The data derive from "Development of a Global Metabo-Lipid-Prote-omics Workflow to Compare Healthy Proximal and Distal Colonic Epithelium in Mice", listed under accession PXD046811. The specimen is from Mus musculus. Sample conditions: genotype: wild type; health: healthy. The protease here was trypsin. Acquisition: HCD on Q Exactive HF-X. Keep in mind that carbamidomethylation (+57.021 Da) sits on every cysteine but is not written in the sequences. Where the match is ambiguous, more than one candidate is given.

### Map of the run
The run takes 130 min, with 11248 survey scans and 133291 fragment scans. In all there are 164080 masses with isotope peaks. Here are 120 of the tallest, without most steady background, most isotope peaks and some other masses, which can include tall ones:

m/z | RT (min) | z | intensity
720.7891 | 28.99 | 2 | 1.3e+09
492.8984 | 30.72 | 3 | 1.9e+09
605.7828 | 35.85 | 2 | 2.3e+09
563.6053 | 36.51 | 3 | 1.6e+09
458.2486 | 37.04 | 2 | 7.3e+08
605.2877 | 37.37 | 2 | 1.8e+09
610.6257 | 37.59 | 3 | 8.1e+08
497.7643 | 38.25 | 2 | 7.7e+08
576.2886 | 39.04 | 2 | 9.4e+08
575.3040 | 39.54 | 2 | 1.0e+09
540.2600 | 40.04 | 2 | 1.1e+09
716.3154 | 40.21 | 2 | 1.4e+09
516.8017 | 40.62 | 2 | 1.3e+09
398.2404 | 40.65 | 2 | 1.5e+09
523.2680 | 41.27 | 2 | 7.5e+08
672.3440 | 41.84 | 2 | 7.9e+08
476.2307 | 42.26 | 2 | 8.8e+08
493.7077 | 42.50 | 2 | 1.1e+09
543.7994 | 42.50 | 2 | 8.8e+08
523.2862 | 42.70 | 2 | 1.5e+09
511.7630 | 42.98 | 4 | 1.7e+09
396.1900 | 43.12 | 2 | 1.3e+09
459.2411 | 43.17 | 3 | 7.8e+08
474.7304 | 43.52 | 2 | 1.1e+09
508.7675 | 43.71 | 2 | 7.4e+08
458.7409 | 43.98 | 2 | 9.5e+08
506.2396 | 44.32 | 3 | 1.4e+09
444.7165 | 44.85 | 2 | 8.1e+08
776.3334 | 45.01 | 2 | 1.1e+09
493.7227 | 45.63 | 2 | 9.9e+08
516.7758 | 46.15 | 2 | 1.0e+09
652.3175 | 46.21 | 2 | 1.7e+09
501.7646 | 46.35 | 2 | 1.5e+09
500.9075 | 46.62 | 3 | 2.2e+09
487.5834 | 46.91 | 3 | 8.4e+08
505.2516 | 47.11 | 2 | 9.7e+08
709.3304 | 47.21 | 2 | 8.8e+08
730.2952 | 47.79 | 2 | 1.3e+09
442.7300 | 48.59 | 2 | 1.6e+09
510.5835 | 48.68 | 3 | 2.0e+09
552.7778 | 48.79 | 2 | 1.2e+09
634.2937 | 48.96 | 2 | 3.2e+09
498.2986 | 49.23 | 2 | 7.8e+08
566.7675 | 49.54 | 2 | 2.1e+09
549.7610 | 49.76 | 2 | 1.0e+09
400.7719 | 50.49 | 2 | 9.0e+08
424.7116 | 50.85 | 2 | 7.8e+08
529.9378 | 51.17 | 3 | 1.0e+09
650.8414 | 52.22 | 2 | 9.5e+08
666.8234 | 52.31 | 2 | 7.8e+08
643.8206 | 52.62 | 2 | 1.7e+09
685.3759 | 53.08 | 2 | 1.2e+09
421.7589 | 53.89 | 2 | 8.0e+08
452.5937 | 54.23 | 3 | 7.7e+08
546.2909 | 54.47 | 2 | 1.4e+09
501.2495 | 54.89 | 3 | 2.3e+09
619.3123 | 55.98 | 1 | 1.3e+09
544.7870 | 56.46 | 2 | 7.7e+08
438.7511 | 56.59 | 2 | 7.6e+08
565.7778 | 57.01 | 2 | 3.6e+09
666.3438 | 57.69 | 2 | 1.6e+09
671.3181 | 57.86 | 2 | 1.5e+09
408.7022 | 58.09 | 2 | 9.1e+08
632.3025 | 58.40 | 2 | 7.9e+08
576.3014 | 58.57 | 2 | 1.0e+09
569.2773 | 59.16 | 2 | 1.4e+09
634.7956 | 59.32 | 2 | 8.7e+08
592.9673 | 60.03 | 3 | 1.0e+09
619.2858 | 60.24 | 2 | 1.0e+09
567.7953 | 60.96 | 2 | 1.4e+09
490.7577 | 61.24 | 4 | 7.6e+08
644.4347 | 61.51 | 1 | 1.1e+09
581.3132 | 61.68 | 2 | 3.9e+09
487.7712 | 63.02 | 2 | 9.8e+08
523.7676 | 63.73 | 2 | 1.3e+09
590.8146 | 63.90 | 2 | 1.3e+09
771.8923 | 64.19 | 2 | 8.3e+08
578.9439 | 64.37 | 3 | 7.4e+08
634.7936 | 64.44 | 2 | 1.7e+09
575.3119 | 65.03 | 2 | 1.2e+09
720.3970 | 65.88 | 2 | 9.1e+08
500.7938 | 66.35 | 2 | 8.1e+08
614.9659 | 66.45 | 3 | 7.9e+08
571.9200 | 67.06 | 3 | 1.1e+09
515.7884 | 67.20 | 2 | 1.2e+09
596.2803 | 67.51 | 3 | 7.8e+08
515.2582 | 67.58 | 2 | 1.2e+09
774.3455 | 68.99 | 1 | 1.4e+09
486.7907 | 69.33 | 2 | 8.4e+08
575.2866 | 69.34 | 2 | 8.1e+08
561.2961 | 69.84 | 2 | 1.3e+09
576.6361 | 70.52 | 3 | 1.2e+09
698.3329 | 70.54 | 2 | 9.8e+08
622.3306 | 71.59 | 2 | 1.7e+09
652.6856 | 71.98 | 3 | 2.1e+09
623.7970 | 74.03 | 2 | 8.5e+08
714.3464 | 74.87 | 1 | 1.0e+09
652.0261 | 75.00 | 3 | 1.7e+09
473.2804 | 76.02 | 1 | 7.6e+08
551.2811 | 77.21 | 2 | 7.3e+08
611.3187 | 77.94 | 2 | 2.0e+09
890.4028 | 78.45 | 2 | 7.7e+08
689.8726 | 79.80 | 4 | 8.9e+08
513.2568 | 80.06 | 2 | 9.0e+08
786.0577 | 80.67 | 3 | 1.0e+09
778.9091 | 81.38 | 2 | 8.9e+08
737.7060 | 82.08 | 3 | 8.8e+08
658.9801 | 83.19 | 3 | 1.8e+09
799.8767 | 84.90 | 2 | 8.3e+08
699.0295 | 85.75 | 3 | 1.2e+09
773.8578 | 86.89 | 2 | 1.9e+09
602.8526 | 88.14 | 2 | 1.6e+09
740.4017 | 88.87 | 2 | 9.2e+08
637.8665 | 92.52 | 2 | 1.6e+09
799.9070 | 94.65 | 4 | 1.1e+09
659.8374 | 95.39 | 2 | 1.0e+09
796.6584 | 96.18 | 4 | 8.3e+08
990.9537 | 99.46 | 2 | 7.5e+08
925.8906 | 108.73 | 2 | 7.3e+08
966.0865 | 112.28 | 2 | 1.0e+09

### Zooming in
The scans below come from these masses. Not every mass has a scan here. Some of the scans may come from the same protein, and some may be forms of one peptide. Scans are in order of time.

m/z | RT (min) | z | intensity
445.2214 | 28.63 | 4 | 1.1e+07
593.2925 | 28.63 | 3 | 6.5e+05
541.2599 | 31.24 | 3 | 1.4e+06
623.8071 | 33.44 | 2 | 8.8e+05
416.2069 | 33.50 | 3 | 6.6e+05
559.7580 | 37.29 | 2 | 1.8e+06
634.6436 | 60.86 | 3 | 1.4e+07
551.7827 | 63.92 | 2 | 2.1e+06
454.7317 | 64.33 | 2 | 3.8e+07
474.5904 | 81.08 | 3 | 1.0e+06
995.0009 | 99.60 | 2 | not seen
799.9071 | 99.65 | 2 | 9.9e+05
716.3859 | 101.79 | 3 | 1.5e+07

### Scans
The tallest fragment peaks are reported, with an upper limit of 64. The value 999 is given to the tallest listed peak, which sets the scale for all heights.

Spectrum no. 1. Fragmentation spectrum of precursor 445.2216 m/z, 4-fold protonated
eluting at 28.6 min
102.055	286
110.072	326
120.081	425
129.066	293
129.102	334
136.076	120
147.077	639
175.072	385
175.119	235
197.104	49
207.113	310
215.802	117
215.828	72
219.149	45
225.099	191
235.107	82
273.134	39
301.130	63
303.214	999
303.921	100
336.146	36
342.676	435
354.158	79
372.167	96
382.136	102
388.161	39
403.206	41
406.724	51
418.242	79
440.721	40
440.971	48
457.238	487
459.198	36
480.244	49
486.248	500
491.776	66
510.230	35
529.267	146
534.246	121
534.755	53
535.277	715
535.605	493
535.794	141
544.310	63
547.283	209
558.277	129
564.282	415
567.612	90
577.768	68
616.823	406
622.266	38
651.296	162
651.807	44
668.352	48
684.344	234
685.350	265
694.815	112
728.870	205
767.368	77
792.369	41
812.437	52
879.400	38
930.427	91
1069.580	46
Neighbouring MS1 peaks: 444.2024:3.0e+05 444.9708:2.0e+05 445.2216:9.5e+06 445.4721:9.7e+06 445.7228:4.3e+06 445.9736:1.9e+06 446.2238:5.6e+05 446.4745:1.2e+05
Matched peaks: 175.119 y1; 303.214 y2; 418.242 y3; 547.283 y4; 684.344 y5; 342.676 y5++; 812.437 y6; 406.724 y6++; 491.776 y8++; 1069.580 y9; 616.823 y10++; 685.350 y11++; 457.238 y11+++; 728.870 y12++; 486.248 y12+++; 535.277 y13+++; 564.282 y14+++; 175.072 b2; 147.077 a2; 440.721 p-H2O++++; 197.104 internal SH-CO; 207.113 internal SF-CO; 225.099 internal SH; 235.107 internal SF; 273.134 internal HY-CO; 301.130 internal HY; 354.158 internal FSH-H2O; 372.167 internal FSH; 382.136 internal HED; 388.161 internal SHY; 459.198 internal SFSH; 510.230 internal KHED; 102.055 E immonium; 110.072 H immonium; 120.081 F immonium; 136.076 Y immonium; 440.971 p-H2O++++ M+1
ID: SSFSHYSGLKHEDKR
Match probability: 99%
Other candidates: none
Protein: SERPINE1 mRNA-binding protein 1 (Serbp1, Q9CY58)

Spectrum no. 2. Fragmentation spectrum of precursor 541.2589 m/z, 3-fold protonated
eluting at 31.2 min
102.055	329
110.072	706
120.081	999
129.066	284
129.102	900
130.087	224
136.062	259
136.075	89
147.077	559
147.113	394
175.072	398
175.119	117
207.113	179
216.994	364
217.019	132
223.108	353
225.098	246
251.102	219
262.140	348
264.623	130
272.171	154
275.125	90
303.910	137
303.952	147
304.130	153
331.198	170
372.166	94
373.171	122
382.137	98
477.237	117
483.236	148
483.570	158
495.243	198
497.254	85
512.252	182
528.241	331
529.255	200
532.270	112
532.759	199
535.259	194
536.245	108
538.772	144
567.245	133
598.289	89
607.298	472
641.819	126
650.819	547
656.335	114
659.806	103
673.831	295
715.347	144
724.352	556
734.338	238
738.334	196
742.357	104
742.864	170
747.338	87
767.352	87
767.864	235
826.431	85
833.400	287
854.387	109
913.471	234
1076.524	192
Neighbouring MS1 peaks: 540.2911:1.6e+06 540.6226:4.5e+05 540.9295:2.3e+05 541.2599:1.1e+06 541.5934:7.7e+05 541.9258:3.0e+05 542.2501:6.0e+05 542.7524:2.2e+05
Compared with scan 1, the neutral mass is about 156.10 Da lighter. Shared peaks include scan 1's b2. Shifted by that mass, divided by the ion's charge: that scan's y2 to 147.113 (y1 here), y3 to 262.140 (y2 here), y5 to 528.241 (y4 here), y5++ to 264.623 (y4++ here), y6 to 656.335 (y5 here).
Matched peaks: 147.113 y1; 262.140 y2; 528.241 y4; 264.623 y4++; 656.335 y5; 826.431 y7; 913.471 y8; 1076.524 y9; 538.772 y9++; 607.298 y10++; 650.819 y11++; 724.352 y12++; 483.236 y12+++; 767.864 y13++; 175.072 b2; 738.334 b13++; 129.102 y1-H2O; 130.087 y1-NH3; 373.171 y3-H2O; 598.289 y10-H2O++; 641.819 y11-H2O++; 715.347 y12-H2O++; 304.130 b3-H2O; 147.077 a2; 535.259 p-H2O+++; 223.108 internal YS-CO; 225.098 internal SH; 251.102 internal YS; 372.166 internal FSH; 382.137 internal HED; 102.055 E immonium; 110.072 H immonium; 120.081 F immonium; 136.075 Y immonium; 483.570 y12+++ M+1
ID: SSFSHYSGLKHEDK
Match probability: 99%
Other candidates: none
Protein: SERPINE1 mRNA-binding protein 1 (Serbp1, Q9CY58)

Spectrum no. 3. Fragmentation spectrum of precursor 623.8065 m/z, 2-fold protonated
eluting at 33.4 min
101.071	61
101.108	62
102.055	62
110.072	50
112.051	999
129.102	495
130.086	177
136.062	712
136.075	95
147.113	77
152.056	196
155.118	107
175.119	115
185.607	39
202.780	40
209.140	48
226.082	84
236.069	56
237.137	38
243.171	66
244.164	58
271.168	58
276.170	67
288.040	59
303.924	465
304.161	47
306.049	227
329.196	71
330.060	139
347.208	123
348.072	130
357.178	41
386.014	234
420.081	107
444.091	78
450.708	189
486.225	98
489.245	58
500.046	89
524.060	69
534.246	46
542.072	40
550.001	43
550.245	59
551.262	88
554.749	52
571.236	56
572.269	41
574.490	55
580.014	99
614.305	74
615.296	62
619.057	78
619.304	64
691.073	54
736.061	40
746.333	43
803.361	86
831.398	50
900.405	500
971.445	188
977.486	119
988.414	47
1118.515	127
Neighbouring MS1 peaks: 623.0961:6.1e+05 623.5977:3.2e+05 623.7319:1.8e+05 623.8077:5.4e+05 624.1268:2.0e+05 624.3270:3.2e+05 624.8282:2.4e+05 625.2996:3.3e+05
Matched peaks: 175.119 y1; 304.161 y2; 534.246 y4; 746.333 y6; 803.361 y7; 900.405 y8; 450.708 y8++; 971.445 y9; 486.225 y9++; 1118.515 y10; 276.170 b2; 347.208 b3; 329.196 b3-H2O; 101.108 a1; 615.296 p-NH3++; 102.055 E immonium
ID: KFAPGPDTEER
Match probability: 99%
Other candidates: none
Protein: Thiamine-triphosphatase (Thtpa, Q8JZL3)

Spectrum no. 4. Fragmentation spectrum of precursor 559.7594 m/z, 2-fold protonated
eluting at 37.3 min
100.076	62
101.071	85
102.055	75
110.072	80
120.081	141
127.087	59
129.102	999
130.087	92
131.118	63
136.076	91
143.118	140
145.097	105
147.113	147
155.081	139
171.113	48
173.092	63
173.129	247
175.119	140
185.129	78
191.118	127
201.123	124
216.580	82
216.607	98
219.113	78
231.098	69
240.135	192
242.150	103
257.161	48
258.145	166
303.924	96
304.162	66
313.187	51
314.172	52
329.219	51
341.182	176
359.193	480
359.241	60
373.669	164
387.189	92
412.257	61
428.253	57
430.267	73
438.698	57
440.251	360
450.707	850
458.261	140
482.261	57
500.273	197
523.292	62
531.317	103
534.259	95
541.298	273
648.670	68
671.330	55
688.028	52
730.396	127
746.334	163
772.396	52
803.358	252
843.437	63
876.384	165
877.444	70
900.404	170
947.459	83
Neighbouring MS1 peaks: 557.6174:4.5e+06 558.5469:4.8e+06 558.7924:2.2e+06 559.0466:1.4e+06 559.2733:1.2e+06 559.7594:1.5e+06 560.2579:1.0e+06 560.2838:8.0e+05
Relative to scan 3, this peptide measures about 128.09 Da lighter. Recurring here: scan 3's y1, y2, y4, y6, y7, y8 and y8++. Shifted by that mass: scan 3's b3 to 219.113 (b2 here).
Matched peaks: 175.119 y1; 304.162 y2; 534.259 y4; 746.334 y6; 373.669 y6++; 803.358 y7; 900.404 y8; 450.707 y8++; 219.113 b2; 191.118 a2; 102.055 E immonium; 120.081 F immonium
ID: FAPGPDTEER
Match probability: 99%
Other candidates: none
Protein: Thiamine-triphosphatase (Thtpa, Q8JZL3)

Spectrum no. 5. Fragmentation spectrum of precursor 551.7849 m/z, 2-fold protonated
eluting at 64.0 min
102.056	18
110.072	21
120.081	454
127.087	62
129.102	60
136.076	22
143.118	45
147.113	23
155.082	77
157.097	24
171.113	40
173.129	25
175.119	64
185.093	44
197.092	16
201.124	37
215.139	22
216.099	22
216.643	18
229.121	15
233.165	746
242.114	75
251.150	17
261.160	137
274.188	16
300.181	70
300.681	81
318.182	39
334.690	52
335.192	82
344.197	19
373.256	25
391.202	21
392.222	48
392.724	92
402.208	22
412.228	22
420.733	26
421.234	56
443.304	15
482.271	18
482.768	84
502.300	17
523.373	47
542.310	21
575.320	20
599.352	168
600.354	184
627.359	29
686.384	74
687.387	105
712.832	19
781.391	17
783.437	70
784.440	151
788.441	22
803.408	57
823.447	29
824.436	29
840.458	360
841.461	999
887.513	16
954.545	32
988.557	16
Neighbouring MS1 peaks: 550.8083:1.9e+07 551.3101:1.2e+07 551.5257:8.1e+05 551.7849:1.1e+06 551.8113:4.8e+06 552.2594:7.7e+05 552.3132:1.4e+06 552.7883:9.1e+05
Matched peaks: 175.119 y1; 575.320 y5; 803.408 y7; 402.208 y7++; 171.113 b2; 143.118 a2; 102.056 E immonium
ID: GLEPMLEASR
Match probability: 90%
Other candidates: none
Protein: Coiled-coil and C2 domain-containing protein 1A (Cc2d1a, Q8K1A6)

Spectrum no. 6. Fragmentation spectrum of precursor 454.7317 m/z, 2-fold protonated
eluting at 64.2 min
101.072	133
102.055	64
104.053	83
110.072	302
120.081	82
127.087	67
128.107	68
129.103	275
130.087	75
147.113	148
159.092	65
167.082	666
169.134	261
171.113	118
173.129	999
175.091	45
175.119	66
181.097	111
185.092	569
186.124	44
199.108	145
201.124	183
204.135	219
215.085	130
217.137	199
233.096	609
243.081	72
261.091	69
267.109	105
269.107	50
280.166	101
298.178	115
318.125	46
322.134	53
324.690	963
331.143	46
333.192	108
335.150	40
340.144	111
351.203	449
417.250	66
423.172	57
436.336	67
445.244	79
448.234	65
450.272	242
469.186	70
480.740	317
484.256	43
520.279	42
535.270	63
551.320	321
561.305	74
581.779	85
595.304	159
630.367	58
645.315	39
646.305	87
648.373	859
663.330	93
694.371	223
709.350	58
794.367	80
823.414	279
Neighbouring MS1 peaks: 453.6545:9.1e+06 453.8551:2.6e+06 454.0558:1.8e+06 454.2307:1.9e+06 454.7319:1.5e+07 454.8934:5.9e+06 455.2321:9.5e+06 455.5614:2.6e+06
Matched peaks: 147.113 y1; 204.135 y2; 351.203 y3; 450.272 y4; 551.320 y5; 648.373 y6; 324.690 y6++; 261.091 b2; 129.103 y1-H2O; 130.087 y1-NH3; 186.124 y2-H2O; 333.192 y3-H2O; 630.367 y6-H2O; 243.081 b2-H2O; 102.055 a1; 233.096 a2; 280.166 internal PTV-H2O; 298.178 internal PTV; 445.244 internal PTVF; 104.053 M immonium; 120.081 F immonium
ID: EMPTVFGK
Match probability: 99%
Other candidates: none
Protein: EH domain-containing protein 2 (Ehd2, Q8BH64)
Another precursor seems to contribute: TVAMHEVFLCR (3+, m/z 454.89): 175.119 y1; 201.124 b2; 335.150 y2; 448.234 y3; 595.304 y4; 694.371 y5; 823.414 y6

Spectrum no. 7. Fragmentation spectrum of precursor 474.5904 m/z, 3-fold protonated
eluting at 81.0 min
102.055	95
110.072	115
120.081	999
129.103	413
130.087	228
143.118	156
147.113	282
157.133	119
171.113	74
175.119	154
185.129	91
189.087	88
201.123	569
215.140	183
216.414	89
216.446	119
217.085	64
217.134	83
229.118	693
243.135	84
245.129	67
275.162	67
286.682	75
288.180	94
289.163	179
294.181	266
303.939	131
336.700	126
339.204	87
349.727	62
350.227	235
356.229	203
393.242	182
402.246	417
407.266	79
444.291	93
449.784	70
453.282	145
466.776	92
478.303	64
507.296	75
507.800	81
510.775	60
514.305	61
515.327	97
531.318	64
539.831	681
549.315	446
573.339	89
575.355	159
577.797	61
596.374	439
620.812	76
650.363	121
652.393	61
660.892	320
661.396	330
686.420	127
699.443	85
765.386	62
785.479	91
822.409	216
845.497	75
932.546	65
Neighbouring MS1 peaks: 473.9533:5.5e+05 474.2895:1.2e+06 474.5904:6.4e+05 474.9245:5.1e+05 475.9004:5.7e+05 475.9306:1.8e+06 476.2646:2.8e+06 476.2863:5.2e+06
Matched peaks: 175.119 y1; 289.163 y2; 402.246 y3; 549.315 y4; 275.162 y4++; 650.363 y5; 765.386 y6; 822.409 y7; 356.229 b3; 453.282 b4; 339.204 b3-NH3; 120.081 F immonium
ID: KLNPFGN(+0.98)TFLNR
Match probability: 99%
Other candidates: none
Protein: EH domain-containing protein 2 (Ehd2, Q8BH64)

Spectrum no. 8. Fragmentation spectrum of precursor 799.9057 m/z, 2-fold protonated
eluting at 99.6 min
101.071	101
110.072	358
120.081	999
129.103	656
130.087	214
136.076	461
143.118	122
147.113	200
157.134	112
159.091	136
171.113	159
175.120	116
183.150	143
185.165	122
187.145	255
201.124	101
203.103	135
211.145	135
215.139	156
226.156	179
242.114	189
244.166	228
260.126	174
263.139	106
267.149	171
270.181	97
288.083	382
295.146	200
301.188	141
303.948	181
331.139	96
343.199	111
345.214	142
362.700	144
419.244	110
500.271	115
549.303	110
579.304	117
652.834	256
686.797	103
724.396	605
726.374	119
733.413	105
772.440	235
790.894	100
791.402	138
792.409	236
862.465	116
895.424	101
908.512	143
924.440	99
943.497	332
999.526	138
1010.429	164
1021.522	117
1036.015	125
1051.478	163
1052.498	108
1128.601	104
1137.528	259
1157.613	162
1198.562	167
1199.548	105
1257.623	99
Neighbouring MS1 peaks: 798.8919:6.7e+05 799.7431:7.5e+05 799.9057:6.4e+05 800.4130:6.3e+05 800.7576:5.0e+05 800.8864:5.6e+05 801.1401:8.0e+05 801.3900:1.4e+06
Matched peaks: 147.113 y1; 244.166 y2; 301.188 y3; 733.413 y7; 862.465 y8; 999.526 y9; 500.271 y9++; 1157.613 y11; 579.304 y11++; 652.834 y12++; 726.374 y13++; 295.146 b2; 129.103 y1-H2O; 130.087 y1-NH3; 226.156 y2-H2O; 267.149 a2; 790.894 p-H2O++; 791.402 p-NH3++; 110.072 H immonium; 120.081 F immonium
ID: FFFGTHETAFLGPK
Match probability: 99%
Other candidates: none
Protein: Hepatoma-derived growth factor (Hdgf, P51859) (or a close relative)

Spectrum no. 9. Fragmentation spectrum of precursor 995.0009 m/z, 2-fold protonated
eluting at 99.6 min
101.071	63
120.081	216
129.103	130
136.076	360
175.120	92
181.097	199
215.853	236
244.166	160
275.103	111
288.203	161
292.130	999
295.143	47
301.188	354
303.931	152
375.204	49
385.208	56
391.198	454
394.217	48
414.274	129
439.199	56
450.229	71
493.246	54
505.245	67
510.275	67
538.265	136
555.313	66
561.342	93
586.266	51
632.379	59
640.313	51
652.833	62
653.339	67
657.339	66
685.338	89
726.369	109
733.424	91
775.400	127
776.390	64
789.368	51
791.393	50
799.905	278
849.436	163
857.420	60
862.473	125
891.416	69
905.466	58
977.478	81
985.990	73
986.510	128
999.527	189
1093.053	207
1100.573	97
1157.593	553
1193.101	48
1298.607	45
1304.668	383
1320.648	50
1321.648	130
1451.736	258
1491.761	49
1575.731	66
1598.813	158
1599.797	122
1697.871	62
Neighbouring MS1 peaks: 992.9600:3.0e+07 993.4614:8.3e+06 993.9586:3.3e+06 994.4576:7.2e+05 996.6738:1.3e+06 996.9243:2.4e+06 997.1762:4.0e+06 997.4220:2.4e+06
Against scan 8, the neutral mass is about 390.19 Da heavier. The peaks in common include that scan's y2, y3, y7, y8, y9, y11, y12++ and y13++. Shifted by that mass: that scan's b2 to 685.338 (b5 here).
Matched peaks: 244.166 y2; 301.188 y3; 414.274 y4; 561.342 y5; 632.379 y6; 733.424 y7; 862.473 y8; 999.527 y9; 1100.573 y10; 1157.593 y11; 1304.668 y12; 652.833 y12++; 1451.736 y13; 726.369 y13++; 1598.813 y14; 799.905 y14++; 1697.871 y15; 849.436 y15++; 292.130 b2; 391.198 b3; 538.265 b4; 685.338 b5; 1575.731 b13; 129.103 y1-H2O; 791.393 y14-NH3++; 275.103 b2-NH3; 510.275 a4; 657.339 a5; 985.990 p-H2O++; 295.143 internal FF; 375.204 internal QVF; 101.071 Q immonium; 120.081 F immonium; 136.076 Y immonium; 653.339 y12++ M+1
ID: YQVFFFGTHETAFLGPK
Match probability: 99%
Other candidates: none
Protein: Hepatoma-derived growth factor (Hdgf, P51859)

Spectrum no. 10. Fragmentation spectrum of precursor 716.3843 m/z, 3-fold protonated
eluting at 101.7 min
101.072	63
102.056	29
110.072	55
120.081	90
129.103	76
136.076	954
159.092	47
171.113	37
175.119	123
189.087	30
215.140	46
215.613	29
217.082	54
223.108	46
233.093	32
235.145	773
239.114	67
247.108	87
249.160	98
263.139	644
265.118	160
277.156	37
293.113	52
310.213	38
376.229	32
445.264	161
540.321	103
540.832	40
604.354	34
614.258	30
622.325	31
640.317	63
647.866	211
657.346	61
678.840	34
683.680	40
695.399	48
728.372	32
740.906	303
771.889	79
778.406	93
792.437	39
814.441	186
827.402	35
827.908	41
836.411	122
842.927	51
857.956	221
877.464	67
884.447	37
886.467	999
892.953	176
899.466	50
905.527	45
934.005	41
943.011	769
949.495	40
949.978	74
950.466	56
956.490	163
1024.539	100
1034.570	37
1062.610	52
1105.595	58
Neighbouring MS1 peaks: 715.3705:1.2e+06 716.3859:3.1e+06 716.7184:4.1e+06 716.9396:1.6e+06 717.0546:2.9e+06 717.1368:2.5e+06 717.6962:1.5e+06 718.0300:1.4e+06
Matched peaks: 175.119 y1; 445.264 y3; 657.346 y5; 540.321 y9++; 604.354 y10++; 647.866 y11++; 740.906 y12++; 814.441 y13++; 857.956 y14++; 886.467 y15++; 943.011 y16++; 1024.539 y17++; 263.139 b2; 640.317 y5-NH3; 1062.610 y9-NH3; 877.464 y15-H2O++; 934.005 y16-H2O++; 235.145 a2; 171.113 internal IG; 249.160 internal YI-CO; 277.156 internal YI; 310.213 internal LVP; 101.072 Q immonium; 120.081 F immonium; 136.076 Y immonium; 159.092 W immonium
ID: VYIGSFWSQPLLVPDNRR
Match probability: 99%
Other candidates: none
Protein: EH domain-containing protein 2 (Ehd2, Q8BH64)
Another precursor seems to contribute: LTLAELNQVLYR (2+, m/z 716.91): 215.140 b2; 792.437 y6; 905.527 y7; 1034.570 y8; 1105.595 y9

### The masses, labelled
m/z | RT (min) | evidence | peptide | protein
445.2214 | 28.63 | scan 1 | SSFSHYSGLKHEDKR | Serbp1
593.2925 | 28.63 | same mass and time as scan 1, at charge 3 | SSFSHYSGLKHEDKR | Serbp1
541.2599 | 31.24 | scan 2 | SSFSHYSGLKHEDK | Serbp1
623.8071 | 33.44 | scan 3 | KFAPGPDTEER | Thtpa
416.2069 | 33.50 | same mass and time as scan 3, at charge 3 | KFAPGPDTEER | Thtpa
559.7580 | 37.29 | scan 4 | FAPGPDTEER | Thtpa
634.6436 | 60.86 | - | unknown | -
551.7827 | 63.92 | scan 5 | GLEPMLEASR | Cc2d1a
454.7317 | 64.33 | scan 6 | EMPTVFGK | Ehd2
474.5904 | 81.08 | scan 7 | KLNPFGN(+0.98)TFLNR | Ehd2
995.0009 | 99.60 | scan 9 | YQVFFFGTHETAFLGPK | Hdgf
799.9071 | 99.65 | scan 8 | FFFGTHETAFLGPK | Hdgf (or a close relative)
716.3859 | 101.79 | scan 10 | VYIGSFWSQPLLVPDNRR | Ehd2

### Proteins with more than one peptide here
- Scans 1 and 2: 2 peptides of SERPINE1 mRNA-binding protein 1 (Serbp1, Q9CY58). These scans cover residues 202-216 of its 407 residues.
- Scans 3 and 4: 2 peptides of Thiamine-triphosphatase (Thtpa, Q8JZL3). These scans cover residues 11-21 of its 224 residues.
- Scans 6, 7 and 10: 3 peptides of EH domain-containing protein 2 (Ehd2, Q8BH64). These scans cover residues 124-135, 252-269 and 317-324 of its 543 residues.
- Scans 8 and 9: 2 peptides of Hepatoma-derived growth factor (Hdgf, P51859). These scans cover residues 45-61 of its 237 residues. 1 of the peptides could also come from a close relative.